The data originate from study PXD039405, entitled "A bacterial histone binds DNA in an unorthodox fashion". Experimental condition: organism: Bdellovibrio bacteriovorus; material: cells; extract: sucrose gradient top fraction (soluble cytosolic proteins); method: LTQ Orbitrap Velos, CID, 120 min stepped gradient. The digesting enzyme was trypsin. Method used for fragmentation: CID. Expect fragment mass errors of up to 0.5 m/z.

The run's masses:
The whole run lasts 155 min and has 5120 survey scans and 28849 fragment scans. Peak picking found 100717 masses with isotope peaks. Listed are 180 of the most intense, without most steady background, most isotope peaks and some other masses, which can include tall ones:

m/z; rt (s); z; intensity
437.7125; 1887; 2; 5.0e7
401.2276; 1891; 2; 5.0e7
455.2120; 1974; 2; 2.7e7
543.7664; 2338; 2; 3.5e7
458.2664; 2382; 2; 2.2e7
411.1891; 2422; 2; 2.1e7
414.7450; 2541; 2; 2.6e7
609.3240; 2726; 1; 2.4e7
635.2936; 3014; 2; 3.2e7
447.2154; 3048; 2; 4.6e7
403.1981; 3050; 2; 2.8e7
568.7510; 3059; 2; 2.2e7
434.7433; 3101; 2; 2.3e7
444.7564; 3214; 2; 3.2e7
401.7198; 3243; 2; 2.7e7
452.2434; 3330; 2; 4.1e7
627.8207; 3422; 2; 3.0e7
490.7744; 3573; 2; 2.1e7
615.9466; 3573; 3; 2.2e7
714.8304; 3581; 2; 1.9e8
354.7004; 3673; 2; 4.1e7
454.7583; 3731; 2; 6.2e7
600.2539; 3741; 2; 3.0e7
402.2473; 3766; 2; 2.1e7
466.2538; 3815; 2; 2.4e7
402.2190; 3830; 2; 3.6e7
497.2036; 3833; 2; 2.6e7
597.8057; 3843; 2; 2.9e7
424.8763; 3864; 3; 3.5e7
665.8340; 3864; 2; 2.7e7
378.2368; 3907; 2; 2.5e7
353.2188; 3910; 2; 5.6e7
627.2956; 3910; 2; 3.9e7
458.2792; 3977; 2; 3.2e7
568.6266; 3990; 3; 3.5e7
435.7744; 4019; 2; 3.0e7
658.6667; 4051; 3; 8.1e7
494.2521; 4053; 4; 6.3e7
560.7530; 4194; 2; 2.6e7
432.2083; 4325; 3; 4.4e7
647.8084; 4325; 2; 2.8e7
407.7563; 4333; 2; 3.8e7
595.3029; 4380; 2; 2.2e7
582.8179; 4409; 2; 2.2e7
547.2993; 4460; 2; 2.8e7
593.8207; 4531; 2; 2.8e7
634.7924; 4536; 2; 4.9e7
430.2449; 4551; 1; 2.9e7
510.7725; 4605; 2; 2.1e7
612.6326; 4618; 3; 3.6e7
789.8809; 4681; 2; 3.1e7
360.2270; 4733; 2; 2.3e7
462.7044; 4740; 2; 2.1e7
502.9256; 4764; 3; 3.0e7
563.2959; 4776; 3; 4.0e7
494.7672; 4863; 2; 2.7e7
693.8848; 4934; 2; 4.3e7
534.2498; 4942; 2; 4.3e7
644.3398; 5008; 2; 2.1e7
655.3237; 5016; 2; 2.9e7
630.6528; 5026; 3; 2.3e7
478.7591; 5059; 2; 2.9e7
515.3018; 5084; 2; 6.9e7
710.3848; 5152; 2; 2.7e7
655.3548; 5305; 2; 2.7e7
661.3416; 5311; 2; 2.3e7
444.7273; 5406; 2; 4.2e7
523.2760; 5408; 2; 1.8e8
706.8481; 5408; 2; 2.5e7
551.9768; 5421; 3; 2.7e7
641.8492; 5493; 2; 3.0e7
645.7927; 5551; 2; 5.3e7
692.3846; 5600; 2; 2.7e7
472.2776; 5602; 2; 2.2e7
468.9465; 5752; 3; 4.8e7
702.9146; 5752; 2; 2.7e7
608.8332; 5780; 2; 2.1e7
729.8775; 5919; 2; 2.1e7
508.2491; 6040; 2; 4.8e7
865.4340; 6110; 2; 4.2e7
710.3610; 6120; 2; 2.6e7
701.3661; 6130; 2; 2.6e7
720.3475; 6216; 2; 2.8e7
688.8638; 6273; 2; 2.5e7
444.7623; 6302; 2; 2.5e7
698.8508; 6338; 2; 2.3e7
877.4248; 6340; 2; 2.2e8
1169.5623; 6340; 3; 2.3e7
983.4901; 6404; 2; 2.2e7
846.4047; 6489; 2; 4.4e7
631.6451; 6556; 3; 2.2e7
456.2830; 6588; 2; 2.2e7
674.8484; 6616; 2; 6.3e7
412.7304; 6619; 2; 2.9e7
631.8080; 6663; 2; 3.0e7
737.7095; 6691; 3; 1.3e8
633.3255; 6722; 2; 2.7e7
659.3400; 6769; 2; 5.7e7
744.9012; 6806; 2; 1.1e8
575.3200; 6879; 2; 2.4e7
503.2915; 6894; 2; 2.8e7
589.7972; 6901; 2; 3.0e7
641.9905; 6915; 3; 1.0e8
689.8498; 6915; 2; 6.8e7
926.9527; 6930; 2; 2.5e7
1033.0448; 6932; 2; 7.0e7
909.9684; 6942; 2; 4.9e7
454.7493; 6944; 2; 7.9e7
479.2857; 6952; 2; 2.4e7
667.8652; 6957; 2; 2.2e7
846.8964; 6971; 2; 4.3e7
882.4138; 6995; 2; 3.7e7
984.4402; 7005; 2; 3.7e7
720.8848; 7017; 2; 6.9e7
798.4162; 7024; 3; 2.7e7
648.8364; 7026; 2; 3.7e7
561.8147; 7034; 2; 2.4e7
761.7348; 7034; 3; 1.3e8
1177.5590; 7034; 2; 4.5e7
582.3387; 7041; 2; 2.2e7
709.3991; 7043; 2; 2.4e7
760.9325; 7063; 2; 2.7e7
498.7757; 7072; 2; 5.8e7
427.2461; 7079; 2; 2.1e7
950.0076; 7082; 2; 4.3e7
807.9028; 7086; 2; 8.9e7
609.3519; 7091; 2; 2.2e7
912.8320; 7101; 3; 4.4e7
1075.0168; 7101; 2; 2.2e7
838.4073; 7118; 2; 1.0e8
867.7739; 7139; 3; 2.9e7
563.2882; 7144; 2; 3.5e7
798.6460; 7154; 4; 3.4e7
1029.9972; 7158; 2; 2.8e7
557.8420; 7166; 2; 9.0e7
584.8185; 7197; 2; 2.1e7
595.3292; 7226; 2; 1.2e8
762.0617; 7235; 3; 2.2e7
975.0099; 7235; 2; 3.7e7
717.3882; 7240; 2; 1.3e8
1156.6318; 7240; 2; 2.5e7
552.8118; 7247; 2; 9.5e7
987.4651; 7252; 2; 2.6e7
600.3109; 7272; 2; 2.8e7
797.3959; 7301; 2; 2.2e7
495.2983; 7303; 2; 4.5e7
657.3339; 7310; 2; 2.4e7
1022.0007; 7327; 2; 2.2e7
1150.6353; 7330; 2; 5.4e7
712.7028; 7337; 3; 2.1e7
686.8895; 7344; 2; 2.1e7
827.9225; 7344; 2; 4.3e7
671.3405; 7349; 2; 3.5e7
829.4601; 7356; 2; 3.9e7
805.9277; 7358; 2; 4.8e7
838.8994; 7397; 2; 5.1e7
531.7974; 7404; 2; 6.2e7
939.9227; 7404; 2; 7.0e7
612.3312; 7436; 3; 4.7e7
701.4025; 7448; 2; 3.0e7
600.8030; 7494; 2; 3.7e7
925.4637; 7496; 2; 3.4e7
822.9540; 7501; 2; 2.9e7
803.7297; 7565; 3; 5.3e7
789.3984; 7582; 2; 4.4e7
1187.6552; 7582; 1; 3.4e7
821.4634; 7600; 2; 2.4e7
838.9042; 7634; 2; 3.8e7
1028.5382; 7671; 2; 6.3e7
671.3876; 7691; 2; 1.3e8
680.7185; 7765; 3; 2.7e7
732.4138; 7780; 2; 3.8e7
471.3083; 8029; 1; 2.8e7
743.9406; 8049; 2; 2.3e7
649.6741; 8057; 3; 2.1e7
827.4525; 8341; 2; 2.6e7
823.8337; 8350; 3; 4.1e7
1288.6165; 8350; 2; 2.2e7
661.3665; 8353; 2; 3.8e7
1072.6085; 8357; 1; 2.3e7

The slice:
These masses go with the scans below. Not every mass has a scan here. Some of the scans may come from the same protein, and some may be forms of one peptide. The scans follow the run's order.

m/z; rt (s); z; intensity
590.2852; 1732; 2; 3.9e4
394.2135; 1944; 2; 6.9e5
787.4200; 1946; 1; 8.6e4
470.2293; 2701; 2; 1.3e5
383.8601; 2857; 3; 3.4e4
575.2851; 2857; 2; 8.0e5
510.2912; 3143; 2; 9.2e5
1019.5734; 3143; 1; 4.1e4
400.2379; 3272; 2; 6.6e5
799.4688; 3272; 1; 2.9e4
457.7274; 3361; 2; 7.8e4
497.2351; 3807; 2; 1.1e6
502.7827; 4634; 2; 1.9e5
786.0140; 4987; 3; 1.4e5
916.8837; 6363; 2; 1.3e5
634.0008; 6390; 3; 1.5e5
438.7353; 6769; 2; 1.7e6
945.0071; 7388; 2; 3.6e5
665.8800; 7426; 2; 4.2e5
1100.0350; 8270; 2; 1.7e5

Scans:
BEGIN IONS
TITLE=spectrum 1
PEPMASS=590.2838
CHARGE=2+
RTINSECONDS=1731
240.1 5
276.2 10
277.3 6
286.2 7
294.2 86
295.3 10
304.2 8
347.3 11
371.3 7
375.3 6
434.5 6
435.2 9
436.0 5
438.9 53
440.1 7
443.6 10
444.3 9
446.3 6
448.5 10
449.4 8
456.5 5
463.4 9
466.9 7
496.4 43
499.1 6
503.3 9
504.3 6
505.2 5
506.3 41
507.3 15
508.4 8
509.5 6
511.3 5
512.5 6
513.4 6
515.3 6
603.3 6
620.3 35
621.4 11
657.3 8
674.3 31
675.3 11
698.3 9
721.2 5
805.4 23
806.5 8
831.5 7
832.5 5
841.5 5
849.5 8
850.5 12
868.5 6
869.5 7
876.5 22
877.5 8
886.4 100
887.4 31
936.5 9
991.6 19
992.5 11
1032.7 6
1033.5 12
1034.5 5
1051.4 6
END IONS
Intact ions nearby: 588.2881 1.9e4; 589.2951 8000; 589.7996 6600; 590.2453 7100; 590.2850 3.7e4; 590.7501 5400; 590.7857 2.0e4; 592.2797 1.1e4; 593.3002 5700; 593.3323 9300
Labelled peaks:
m/z 294.2: y2 +FK
m/z 506.3: y4 +PD
m/z 620.3: y5 +N
m/z 805.4: y6 +K(+57.02)
m/z 876.5: y7 +A
m/z 438.9: y7^2
m/z 991.6: y8 +D
m/z 496.4: y8^2
m/z 304.2: b3 +STD
m/z 375.3: b4 +A
m/z 674.3: b6 +K(+57.02)N
m/z 886.4: b8 +PD
m/z 1033.5: b9 +F
m/z 603.3: y5-NH3
m/z 286.2: b3-H2O
m/z 657.3: b6-NH3
m/z 868.5: b8-H2O
m/z 347.3: a4
m/z 276.2: y2-H2O or a3
m/z 507.3: y4 iso1
m/z 621.4: y5 iso1
m/z 675.3: b6 iso1
m/z 806.5: y6 iso1
m/z 877.5: y7 iso1
m/z 887.4: b8 iso1
m/z 992.5: y8 iso1
m/z 1034.5: b9 iso1
Best hit: STDAK(+57.02)NPDFK
How sure: 0.75
Source protein: Uncharacterized protein (Bd2738, Q6MJN4), if the peptide is right

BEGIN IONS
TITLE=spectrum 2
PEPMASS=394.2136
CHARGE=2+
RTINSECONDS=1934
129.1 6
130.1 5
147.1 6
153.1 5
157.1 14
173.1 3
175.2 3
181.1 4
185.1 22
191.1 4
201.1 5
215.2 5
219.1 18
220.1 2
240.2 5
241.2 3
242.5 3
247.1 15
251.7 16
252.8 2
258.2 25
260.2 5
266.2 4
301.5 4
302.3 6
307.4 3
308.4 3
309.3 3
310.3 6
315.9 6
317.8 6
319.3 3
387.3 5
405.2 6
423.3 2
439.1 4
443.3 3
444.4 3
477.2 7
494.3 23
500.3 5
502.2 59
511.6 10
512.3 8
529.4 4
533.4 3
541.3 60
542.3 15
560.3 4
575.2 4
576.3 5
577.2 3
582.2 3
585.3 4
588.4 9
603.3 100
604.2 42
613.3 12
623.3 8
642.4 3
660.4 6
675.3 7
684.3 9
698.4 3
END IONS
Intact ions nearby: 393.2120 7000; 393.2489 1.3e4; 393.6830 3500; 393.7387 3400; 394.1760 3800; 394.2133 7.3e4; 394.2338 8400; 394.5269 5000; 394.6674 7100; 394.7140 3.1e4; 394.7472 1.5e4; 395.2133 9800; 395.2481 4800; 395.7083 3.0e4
Labelled peaks:
m/z 147.1: y1 +K
m/z 405.2: y3 +EE
m/z 502.2: y4 +P
m/z 251.7: y4^2
m/z 603.3: y5 +T
m/z 185.1: b2 +AL
m/z 512.3: b5 +TPE
m/z 129.1: y1-H2O
m/z 585.3: y5-H2O
m/z 698.4: y6-H2O
m/z 494.3: b5-H2O
m/z 623.3: b6-H2O
m/z 157.1: a2
m/z 258.2: a3
m/z 613.3: a6
m/z 604.2: y5 iso1
Best hit: ALTPEEK
How sure: 0.85
Source protein: Uncharacterized protein (Bd2738, Q6MJN4)

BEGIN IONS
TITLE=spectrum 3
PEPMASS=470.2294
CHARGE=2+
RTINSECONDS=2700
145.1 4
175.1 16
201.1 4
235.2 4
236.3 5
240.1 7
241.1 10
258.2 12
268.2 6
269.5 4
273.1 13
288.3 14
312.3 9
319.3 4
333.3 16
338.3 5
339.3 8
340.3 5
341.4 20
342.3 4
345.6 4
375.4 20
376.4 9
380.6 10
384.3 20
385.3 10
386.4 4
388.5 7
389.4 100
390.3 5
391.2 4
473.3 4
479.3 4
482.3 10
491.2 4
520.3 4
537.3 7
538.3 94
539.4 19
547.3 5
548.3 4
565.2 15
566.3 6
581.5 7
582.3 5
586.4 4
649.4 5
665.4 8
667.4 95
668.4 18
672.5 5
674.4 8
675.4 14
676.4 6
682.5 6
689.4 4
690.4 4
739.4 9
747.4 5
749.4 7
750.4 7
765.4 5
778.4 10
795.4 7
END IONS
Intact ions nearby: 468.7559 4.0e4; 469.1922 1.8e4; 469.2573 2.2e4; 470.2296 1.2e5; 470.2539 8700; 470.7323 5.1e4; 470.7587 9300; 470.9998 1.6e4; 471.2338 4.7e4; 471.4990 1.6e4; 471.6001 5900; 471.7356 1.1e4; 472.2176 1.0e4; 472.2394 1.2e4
Labelled peaks:
m/z 175.1: y1 +R
m/z 288.3: y2 +L
m/z 375.4: y3 +S
m/z 538.3: y4 +Y
m/z 667.4: y5 +E
m/z 795.4: y6 +Q
m/z 145.1: b2 +SG
m/z 273.1: b3 +Q
m/z 565.2: b5 +EY
m/z 765.4: b7 +SL
m/z 520.3: y4-H2O
m/z 649.4: y5-H2O
m/z 778.4: y6-NH3
m/z 389.4: y6-H2O^2
m/z 547.3: b5-H2O
m/z 747.4: b7-H2O
m/z 537.3: a5
m/z 539.4: y4 iso1
m/z 566.3: b5 iso1
m/z 668.4: y5 iso1
Best hit: SGQEYSLR
How sure: 0.99
Source protein: Thiosulfate sulfurtransferase (sseA, Q6MKQ0)

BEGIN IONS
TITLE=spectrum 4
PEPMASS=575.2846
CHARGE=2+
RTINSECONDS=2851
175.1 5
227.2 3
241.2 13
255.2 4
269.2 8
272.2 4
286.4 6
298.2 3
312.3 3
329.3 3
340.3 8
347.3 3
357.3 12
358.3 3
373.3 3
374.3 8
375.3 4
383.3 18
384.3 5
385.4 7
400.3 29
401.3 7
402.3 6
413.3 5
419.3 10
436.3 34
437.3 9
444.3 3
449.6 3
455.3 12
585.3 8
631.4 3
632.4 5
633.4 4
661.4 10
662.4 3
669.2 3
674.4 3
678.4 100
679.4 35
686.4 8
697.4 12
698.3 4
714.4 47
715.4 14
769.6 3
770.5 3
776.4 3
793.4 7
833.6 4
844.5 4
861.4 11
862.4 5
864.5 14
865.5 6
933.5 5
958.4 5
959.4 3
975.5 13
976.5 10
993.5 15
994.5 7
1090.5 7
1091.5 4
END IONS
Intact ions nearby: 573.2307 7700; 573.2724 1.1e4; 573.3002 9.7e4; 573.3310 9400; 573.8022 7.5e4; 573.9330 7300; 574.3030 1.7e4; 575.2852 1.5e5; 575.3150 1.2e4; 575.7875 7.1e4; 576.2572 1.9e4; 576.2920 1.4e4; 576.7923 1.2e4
Labelled peaks:
m/z 175.1: y1 +R
m/z 436.3: y3 +FN
m/z 678.4: y5 +IE
m/z 793.4: y6 +D
m/z 864.5: y7 +A
m/z 993.5: y8 +E
m/z 357.3: b3 +REA
m/z 585.3: b5 +DI
m/z 714.4: b6 +E
m/z 861.4: b7 +F
m/z 975.5: b8 +N
m/z 272.2: y2-NH3
m/z 419.3: y3-NH3
m/z 661.4: y5-NH3
m/z 776.4: y6-NH3
m/z 269.2: b2-NH3
m/z 340.3: b3-NH3
m/z 455.3: b4-NH3
m/z 697.4: b6-NH3
m/z 844.5: b7-NH3
m/z 958.4: b8-NH3
m/z 329.3: a3
m/z 686.4: a6
m/z 358.3: b3 iso1
m/z 437.3: y3 iso1
m/z 662.4: y5-NH3 iso1
m/z 679.4: y5 iso1
m/z 698.3: b6-NH3 iso1
m/z 715.4: b6 iso1
m/z 862.4: b7 iso1
m/z 865.5: y7 iso1
m/z 959.4: b8-NH3 iso1
m/z 994.5: y8 iso1
Best hit: READIEFNR
How sure: 0.99
Source protein: Uncharacterized protein (Bd2738, Q6MJN4)

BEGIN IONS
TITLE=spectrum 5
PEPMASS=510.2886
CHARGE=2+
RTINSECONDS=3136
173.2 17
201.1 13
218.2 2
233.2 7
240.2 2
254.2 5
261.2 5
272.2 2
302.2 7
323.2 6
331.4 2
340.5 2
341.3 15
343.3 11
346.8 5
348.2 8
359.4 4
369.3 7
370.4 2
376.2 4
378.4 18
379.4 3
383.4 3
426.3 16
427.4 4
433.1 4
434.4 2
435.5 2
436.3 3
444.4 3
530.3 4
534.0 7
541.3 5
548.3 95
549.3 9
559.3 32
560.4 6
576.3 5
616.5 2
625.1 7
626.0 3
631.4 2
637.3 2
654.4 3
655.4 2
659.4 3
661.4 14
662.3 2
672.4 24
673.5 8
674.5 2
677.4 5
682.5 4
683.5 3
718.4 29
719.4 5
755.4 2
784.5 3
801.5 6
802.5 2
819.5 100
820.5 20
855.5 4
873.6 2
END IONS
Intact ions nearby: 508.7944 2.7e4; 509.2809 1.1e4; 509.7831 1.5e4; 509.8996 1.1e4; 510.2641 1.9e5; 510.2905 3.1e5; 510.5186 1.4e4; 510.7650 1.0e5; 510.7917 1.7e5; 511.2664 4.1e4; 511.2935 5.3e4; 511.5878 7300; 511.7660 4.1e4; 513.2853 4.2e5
Labelled peaks:
m/z 218.2: y2 +AK
m/z 548.3: y6
m/z 661.4: y7 +I
m/z 718.4: y8 +G
m/z 819.5: y9 +T
m/z 201.1: b2 +SL
m/z 302.2: b3 +T
m/z 873.6: b10
m/z 272.2: y3-NH3
m/z 530.3: y6-H2O
m/z 801.5: y9-H2O
m/z 341.3: b4-H2O
m/z 784.5: b9-H2O
m/z 855.5: b10-H2O
m/z 173.2: a2
m/z 549.3: y6 iso1
m/z 662.3: y7 iso1
m/z 719.4: y8 iso1
m/z 820.5: y9 iso1
Best hit: SLTGIGTTAAK
How sure: 0.99
Source protein: Uncharacterized protein (Bd2738, Q6MJN4)

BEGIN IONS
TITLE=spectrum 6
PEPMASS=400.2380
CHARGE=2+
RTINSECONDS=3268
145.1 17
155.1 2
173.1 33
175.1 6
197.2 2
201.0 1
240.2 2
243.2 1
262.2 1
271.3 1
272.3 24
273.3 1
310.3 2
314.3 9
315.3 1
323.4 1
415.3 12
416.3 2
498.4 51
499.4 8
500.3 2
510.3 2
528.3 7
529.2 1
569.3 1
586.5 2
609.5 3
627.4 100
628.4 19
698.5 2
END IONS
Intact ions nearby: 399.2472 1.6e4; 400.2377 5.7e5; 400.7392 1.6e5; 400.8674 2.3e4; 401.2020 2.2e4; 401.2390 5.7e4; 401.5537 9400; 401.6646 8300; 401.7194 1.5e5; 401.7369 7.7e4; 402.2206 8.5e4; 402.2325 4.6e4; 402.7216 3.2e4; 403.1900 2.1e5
Labelled peaks:
m/z 175.1: y1 +R
m/z 272.3: y2 +P
m/z 498.4: y4 +IL
m/z 627.4: y5 +E
m/z 314.3: y5^2
m/z 698.5: y6 +A
m/z 173.1: b2 +TA
m/z 415.3: b4 +EI
m/z 528.3: b5 +L
m/z 609.5: y5-H2O
m/z 510.3: b5-H2O
m/z 145.1: a2
m/z 416.3: b4 iso1
m/z 499.4: y4 iso1
m/z 529.2: b5 iso1
m/z 628.4: y5 iso1
Best hit: TAEILPR
How sure: 0.99
Source protein: Uncharacterized protein (Bd2738, Q6MJN4)

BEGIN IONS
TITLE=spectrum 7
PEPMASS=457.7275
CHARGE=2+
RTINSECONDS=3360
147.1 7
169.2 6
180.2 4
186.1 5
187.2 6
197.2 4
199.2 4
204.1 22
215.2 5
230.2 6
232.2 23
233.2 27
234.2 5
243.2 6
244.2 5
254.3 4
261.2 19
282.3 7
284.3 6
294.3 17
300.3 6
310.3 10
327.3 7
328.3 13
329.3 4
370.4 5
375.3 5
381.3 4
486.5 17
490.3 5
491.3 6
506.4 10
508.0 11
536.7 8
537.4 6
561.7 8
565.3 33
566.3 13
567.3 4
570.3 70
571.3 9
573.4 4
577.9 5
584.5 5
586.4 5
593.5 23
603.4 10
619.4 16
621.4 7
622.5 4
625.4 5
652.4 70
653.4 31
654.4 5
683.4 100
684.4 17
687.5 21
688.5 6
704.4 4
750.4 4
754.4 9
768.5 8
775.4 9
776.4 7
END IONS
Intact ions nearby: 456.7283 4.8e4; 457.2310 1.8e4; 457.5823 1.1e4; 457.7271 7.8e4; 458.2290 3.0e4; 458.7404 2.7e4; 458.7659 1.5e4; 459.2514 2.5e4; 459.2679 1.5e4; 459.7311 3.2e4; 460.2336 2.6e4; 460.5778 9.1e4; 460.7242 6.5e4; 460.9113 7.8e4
Labelled peaks:
m/z 147.1: y1 +K
m/z 294.3: y2 +M(+15.99)
m/z 570.3: y4 +YI
m/z 683.4: y5 +L
m/z 754.4: y6 +A
m/z 232.2: b2 +C(+57.02)A
m/z 621.4: b5 +LYI
m/z 768.5: b6 +M(+15.99)
m/z 490.3: b4-H2O
m/z 603.4: b5-H2O
m/z 750.4: b6-H2O
m/z 204.1: a2
m/z 571.3: y4 iso1
m/z 684.4: y5 iso1
Best hit: C(+57.02)ALYIM(+15.99)K
How sure: 0.99
Source protein: Uncharacterized protein (Bd2738, Q6MJN4)

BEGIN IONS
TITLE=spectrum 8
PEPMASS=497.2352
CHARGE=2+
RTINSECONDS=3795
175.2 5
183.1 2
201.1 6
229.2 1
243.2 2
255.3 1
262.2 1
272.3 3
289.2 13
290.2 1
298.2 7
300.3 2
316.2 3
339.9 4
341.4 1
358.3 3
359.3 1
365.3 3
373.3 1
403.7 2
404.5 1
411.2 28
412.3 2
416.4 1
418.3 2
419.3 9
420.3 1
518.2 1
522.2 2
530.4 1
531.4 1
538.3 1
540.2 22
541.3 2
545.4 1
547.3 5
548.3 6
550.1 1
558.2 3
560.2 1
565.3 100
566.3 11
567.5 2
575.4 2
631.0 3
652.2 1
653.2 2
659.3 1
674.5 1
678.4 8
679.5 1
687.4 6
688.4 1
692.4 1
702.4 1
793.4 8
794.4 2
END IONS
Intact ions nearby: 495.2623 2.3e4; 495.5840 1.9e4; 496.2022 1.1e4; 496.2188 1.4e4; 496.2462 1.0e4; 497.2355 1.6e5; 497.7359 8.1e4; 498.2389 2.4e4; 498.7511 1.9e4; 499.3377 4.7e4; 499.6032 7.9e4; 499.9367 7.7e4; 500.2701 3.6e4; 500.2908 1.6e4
Compared with scan 4, the neutral mass is about 156.10 Da lighter. Recurring here: scan 4's y1, y5 and y6. Shifted by that mass: that scan's b3 to 201.1 (b2 here), b6 to 558.2 (b5 here).
Labelled peaks:
m/z 175.2: y1 +R
m/z 289.2: y2 +N
m/z 565.3: y4 +EF
m/z 678.4: y5 +I
m/z 339.9: y5^2
m/z 793.4: y6 +D
m/z 201.1: b2 +EA
m/z 316.2: b3 +D
m/z 558.2: b5 +IE
m/z 272.3: y2-NH3
m/z 418.3: y3-H2O
m/z 419.3: y3-NH3
m/z 547.3: y4-H2O
m/z 548.3: y4-NH3
m/z 298.2: b3-H2O
m/z 411.2: b4-H2O
m/z 540.2: b5-H2O
m/z 687.4: b6-H2O
m/z 412.3: b4-H2O iso1
m/z 420.3: y3-NH3 iso1
m/z 541.3: b5-H2O iso1
m/z 566.3: y4 iso1
m/z 679.5: y5 iso1
m/z 688.4: b6-H2O iso1
m/z 794.4: y6 iso1
Best hit: EADIEFNR
How sure: 0.99
Source protein: Uncharacterized protein (Bd2738, Q6MJN4)

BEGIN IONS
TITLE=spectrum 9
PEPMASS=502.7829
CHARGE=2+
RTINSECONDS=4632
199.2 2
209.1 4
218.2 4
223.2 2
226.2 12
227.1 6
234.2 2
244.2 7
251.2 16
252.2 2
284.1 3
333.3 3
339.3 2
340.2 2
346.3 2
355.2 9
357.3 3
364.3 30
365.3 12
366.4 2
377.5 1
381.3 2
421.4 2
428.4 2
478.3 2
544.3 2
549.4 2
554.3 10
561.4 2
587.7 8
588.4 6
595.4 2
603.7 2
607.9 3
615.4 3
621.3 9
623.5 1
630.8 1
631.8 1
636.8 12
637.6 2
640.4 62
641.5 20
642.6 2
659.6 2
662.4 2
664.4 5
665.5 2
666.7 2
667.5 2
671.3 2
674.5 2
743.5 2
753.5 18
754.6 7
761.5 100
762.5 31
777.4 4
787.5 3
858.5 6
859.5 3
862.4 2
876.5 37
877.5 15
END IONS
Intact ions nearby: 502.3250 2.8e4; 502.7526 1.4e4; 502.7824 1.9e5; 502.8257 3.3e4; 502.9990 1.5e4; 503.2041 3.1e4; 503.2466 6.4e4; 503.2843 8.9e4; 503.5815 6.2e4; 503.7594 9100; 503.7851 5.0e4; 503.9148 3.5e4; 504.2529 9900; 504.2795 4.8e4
Labelled peaks:
m/z 218.2: y2 +AK
m/z 664.4: y5 +WLF
m/z 761.5: y6 +P
m/z 381.3: y6^2
m/z 876.5: y7 +D
m/z 244.2: b2 +KD
m/z 640.4: b5 +PWL
m/z 787.5: b6 +F
m/z 226.2: b2-H2O
m/z 641.5: b5 iso1
m/z 665.5: y5 iso1
m/z 762.5: y6 iso1
m/z 877.5: y7 iso1
Best hit: KDPWLFAK
How sure: 0.99
Source protein: Uncharacterized protein (Bd2738, Q6MJN4)

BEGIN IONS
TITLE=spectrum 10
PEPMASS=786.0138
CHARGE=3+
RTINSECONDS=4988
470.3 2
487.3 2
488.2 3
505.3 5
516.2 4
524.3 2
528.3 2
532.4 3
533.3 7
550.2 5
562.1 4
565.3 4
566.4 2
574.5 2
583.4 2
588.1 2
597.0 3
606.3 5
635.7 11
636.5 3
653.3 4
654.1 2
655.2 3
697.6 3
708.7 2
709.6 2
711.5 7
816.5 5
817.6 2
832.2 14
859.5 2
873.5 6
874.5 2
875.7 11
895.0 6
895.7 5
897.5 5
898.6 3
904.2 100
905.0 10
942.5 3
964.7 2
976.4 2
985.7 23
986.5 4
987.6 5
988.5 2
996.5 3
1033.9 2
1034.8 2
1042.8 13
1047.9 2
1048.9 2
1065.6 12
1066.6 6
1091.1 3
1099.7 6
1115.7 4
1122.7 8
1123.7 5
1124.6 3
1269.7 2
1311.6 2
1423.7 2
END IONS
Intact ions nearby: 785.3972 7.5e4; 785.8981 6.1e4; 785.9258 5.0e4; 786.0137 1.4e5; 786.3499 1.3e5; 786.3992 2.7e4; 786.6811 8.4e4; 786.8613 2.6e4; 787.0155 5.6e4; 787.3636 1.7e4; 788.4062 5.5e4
Labelled peaks:
m/z 565.3: y5
m/z 653.3: y11^2
m/z 832.2: y14^2 +VEE
m/z 875.7: y15^2 +S
m/z 904.2: y16^2 +G
m/z 985.7: y17^2 +Y
m/z 1042.8: y18^2 +N
m/z 550.2: b5
m/z 816.5: b15^2
m/z 1065.6: b19^2
m/z 566.4: y5 iso1
Best hit: GTNNYGSVEEIQDHSC(+57.02)PQLAH
How sure: 0.99
Source protein: CDP-diacylglycerol pyrophosphatase (cdh, Q6MQF2)

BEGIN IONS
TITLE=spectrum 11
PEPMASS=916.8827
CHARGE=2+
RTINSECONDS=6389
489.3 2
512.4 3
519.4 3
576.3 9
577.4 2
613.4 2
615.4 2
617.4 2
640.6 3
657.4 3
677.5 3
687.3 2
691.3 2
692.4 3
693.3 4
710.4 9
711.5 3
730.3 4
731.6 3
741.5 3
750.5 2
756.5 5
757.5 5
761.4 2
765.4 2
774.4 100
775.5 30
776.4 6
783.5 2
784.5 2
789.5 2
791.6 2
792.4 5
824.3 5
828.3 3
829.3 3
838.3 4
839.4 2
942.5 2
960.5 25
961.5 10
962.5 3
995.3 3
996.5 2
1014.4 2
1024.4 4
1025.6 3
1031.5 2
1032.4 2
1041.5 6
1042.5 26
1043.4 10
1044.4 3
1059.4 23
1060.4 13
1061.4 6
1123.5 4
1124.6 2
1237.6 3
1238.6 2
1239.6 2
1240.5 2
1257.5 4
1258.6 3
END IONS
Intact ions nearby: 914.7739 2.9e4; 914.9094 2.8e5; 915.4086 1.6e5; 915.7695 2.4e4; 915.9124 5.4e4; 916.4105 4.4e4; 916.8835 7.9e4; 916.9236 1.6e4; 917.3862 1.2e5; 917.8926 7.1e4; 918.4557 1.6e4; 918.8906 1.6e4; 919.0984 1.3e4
Labelled peaks:
m/z 519.4: y4
m/z 576.3: y5 +G
m/z 677.5: y6 +T
m/z 774.4: y7 +P
m/z 960.5: y8 +W
m/z 1123.5: y9 +Y
m/z 1237.6: y10 +N
m/z 710.4: b6
m/z 1059.4: b8 +YW
m/z 1257.5: b10 +PT
m/z 756.5: y7-H2O
m/z 693.3: b6-NH3
m/z 1041.5: b8-H2O
m/z 1042.5: b8-NH3
m/z 1240.5: b10-NH3
m/z 577.4: y5 iso1
m/z 711.5: b6 iso1
m/z 775.5: y7 iso1
m/z 961.5: y8 iso1
m/z 1043.4: b8-NH3 iso1
m/z 1060.4: b8 iso1
m/z 1124.6: y9 iso1
m/z 1238.6: y10 iso1
m/z 1258.6: b10 iso1
Best hit: ADFDM(+15.99)NYWPTGPQM(+15.99)K
How sure: 0.99
Source protein: Uncharacterized protein (Bd2738, Q6MJN4)

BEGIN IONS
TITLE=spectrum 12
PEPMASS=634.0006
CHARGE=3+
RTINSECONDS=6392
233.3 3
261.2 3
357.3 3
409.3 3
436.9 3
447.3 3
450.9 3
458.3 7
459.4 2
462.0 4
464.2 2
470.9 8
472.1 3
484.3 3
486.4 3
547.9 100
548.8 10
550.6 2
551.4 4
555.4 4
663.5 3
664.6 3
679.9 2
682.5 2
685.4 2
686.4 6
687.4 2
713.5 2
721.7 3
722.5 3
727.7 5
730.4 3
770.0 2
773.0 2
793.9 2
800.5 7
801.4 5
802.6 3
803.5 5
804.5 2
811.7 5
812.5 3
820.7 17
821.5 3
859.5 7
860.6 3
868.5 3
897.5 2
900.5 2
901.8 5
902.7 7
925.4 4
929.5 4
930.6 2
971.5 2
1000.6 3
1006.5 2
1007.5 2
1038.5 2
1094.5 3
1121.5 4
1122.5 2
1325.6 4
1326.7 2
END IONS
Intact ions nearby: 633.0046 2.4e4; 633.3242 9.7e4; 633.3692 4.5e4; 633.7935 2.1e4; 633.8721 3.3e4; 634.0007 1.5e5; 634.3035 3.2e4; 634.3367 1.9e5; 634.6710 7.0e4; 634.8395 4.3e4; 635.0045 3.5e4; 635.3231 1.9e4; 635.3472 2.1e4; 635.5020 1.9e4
Labelled peaks:
m/z 357.3: y3 +PLK
m/z 458.3: y4 +T
m/z 686.4: y6 +LD
m/z 800.5: y7 +N
m/z 929.5: y8 +E
m/z 1000.6: y9 +A
m/z 1325.6: y12 +PEV
m/z 663.5: y12^2
m/z 820.7: y14^2 +WK
m/z 261.2: b2 +PY
m/z 447.3: b3 +W
m/z 900.5: b7
m/z 971.5: b8 +A
m/z 486.4: b8^2
m/z 555.4: y5-H2O
m/z 459.4: y4 iso1
m/z 687.4: y6 iso1
m/z 930.6: y8 iso1
m/z 1326.7: y12 iso1
Best hit: PYWKPEVAENLDTPLK
How sure: 0.99
Source protein: Thiosulfate sulfurtransferase (sseA, Q6MKQ0)

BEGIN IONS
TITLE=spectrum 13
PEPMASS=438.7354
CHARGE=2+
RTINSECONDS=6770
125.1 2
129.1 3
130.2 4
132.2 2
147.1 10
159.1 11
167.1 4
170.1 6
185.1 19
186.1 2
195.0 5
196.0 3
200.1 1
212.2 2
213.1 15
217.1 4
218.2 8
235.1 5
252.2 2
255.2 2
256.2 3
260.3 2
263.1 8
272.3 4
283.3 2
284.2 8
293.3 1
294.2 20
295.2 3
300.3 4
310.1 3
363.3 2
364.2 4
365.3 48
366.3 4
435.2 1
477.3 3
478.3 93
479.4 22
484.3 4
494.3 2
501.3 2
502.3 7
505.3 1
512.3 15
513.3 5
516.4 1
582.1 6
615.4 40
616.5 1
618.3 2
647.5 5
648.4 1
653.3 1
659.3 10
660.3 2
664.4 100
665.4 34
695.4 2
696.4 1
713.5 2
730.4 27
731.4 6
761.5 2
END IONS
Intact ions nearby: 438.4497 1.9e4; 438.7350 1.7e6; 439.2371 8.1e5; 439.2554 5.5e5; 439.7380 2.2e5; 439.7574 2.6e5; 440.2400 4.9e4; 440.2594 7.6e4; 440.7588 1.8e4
Relative to scan 9, the neutral mass is about 128.09 Da lighter. Recurring here: scan 9's y2 and y5. Shifted by that mass: that scan's b5 to 512.3 (b4 here), b6 to 659.3 (b5 here).
Labelled peaks:
m/z 147.1: y1 +K
m/z 218.2: y2 +A
m/z 365.3: y3 +F
m/z 478.3: y4 +L
m/z 664.4: y5 +W
m/z 213.1: b2 +DP
m/z 512.3: b4 +WL
m/z 659.3: b5 +F
m/z 730.4: b6 +A
m/z 129.1: y1-H2O
m/z 130.2: y1-NH3
m/z 647.5: y5-NH3
m/z 195.0: b2-H2O
m/z 494.3: b4-H2O
m/z 185.1: a2
m/z 484.3: a4
m/z 159.1: Imm-W
m/z 366.3: y3 iso1
m/z 479.4: y4 iso1
m/z 513.3: b4 iso1
m/z 648.4: y5-NH3 iso1
m/z 660.3: b5 iso1
m/z 665.4: y5 iso1
m/z 731.4: b6 iso1
Best hit: DPWLFAK
How sure: 0.85
Also possible: DPWLAFK (0.15)
More than one peptide fits the precursor and some of the fragments.
Source protein: Uncharacterized protein (Bd2738, Q6MJN4)

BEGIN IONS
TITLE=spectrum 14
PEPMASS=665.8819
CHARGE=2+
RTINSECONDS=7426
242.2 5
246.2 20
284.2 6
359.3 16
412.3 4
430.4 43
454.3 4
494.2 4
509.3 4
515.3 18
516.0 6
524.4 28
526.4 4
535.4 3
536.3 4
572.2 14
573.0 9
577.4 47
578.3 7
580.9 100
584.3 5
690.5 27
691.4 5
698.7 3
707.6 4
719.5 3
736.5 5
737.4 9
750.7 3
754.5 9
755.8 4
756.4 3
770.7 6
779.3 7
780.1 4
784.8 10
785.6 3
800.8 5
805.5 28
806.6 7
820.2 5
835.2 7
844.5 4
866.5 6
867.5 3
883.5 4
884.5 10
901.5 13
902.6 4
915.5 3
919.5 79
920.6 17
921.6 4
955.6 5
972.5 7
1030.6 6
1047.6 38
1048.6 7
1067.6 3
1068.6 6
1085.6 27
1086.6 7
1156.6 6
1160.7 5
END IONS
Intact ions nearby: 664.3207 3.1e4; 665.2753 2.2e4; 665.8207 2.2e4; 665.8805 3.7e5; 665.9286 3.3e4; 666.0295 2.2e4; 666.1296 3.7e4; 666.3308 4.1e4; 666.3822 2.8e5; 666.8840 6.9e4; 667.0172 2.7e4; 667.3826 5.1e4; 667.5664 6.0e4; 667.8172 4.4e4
Labelled peaks:
m/z 246.2: y2 +AR
m/z 359.3: y3 +I
m/z 430.4: y4 +A
m/z 577.4: y5 +F
m/z 690.5: y6 +L
m/z 805.5: y7 +D
m/z 919.5: y8 +N
m/z 1047.6: y9 +Q
m/z 524.4: y9^2
m/z 1160.7: y10 +L
m/z 580.9: y10^2
m/z 284.2: b3 +GLL
m/z 526.4: b5 +QN
m/z 754.5: b7 +DL
m/z 901.5: b8 +F
m/z 972.5: b9 +A
m/z 1085.6: b10 +I
m/z 1156.6: b11 +A
m/z 1030.6: y9-NH3
m/z 515.3: y9-H2O^2
m/z 509.3: b5-NH3
m/z 736.5: b7-H2O
m/z 737.4: b7-NH3
m/z 883.5: b8-H2O
m/z 884.5: b8-NH3
m/z 955.6: b9-NH3
m/z 1067.6: b10-H2O
m/z 1068.6: b10-NH3
m/z 578.3: y5 iso1
m/z 691.4: y6 iso1
m/z 806.6: y7 iso1
m/z 920.6: y8 iso1
m/z 1048.6: y9 iso1
m/z 1086.6: b10 iso1
Best hit: GLLQNDLFAIAR
How sure: 0.99
Source protein: Thiosulfate sulfurtransferase (sseA, Q6MKQ0)

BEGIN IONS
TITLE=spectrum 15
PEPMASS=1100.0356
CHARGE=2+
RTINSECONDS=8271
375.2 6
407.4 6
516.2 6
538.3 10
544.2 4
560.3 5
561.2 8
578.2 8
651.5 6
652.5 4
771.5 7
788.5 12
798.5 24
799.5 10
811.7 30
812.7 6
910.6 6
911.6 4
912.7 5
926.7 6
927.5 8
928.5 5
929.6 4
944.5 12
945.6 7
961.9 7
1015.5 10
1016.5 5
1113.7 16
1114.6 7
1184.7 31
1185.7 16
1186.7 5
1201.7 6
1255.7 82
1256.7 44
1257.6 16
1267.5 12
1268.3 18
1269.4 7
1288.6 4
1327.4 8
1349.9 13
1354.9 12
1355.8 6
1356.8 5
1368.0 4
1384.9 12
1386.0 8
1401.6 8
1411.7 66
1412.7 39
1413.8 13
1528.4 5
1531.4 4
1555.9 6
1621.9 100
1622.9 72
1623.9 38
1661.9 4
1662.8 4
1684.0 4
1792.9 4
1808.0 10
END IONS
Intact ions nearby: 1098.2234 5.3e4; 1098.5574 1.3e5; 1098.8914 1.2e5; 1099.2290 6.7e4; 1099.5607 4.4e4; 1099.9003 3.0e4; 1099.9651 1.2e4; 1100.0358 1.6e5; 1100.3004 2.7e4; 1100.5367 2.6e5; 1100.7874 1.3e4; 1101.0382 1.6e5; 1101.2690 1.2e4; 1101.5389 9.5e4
Labelled peaks:
m/z 407.4: y3 +MTR
m/z 538.3: y4 +M
m/z 651.5: y5 +L
m/z 798.5: y6 +F
m/z 911.6: y7 +I
m/z 1113.7: y9 +DS
m/z 1184.7: y10 +A
m/z 1255.7: y11 +A
m/z 1354.9: y12 +V
m/z 1411.7: y13 +G
m/z 1621.9: y15 +PI
m/z 811.7: y15^2
m/z 1808.0: y17 +GE
m/z 578.2: b5
m/z 788.5: b7 +PI
m/z 944.5: b9 +GV
m/z 1015.5: b10 +A
m/z 1201.7: b12 +AD
m/z 1288.6: b13 +S
m/z 1661.9: b16 +IFL
m/z 1792.9: b17 +M
m/z 375.2: b3-NH3
m/z 560.3: b5-H2O
m/z 561.2: b5-NH3
m/z 771.5: b7-NH3
m/z 927.5: b9-NH3
m/z 799.5: y6 iso1
m/z 928.5: b9-NH3 iso1
m/z 945.6: b9 iso1
m/z 1016.5: b10 iso1
m/z 1114.6: y9 iso1
m/z 1185.7: y10 iso1
m/z 1256.7: y11 iso1
m/z 1355.8: y12 iso1
m/z 1412.7: y13 iso1
m/z 1622.9: y15 iso1
m/z 1662.8: b16 iso1
Best hit: NYNGEPIGVAADSIFLMMTR
How sure: 0.99
Source protein: Uncharacterized protein (Bd0150, Q6MRD7)

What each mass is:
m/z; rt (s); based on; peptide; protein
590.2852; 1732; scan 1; STDAK(+57.02)NPDFK (uncertain); Uncharacterized protein (Q6MJN4), if the peptide is right
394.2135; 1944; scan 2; ALTPEEK; Uncharacterized protein (Q6MJN4)
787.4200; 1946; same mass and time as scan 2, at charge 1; ALTPEEK; Uncharacterized protein (Q6MJN4)
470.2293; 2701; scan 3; SGQEYSLR; sseA
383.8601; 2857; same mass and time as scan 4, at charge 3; READIEFNR; Uncharacterized protein (Q6MJN4)
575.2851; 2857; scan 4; READIEFNR; Uncharacterized protein (Q6MJN4)
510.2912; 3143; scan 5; SLTGIGTTAAK; Uncharacterized protein (Q6MJN4)
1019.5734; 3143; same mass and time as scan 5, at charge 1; SLTGIGTTAAK; Uncharacterized protein (Q6MJN4)
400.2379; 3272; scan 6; TAEILPR; Uncharacterized protein (Q6MJN4)
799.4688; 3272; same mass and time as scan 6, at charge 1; TAEILPR; Uncharacterized protein (Q6MJN4)
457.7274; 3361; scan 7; C(+57.02)ALYIM(+15.99)K; Uncharacterized protein (Q6MJN4)
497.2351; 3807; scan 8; EADIEFNR; Uncharacterized protein (Q6MJN4)
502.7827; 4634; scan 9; KDPWLFAK; Uncharacterized protein (Q6MJN4)
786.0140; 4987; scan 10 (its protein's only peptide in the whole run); GTNNYGSVEEIQDHSC(+57.02)PQLAH; cdh (rests on one peptide)
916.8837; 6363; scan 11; ADFDM(+15.99)NYWPTGPQM(+15.99)K; Uncharacterized protein (Q6MJN4)
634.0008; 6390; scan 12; PYWKPEVAENLDTPLK; sseA
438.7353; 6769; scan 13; DPWLFAK; Uncharacterized protein (Q6MJN4)
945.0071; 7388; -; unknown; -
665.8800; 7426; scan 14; GLLQNDLFAIAR; sseA
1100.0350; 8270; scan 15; NYNGEPIGVAADSIFLMMTR; Uncharacterized protein (Q6MRD7)

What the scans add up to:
- Scans 2, 4, 5, 6, 7, 8, 9, 11 and 13: 9 peptides of Uncharacterized protein (Bd2738, Q6MJN4). These scans cover residues 57-67, 123-129, 131-137, 144-159, 177-184 and 406-420 of its 479 residues. Scan 1 may belong here too.
- Scans 3, 12 and 14: 3 peptides of Thiosulfate sulfurtransferase (sseA, Q6MKQ0). These scans cover residues 79-90, 157-172 and 192-199 of its 281 residues.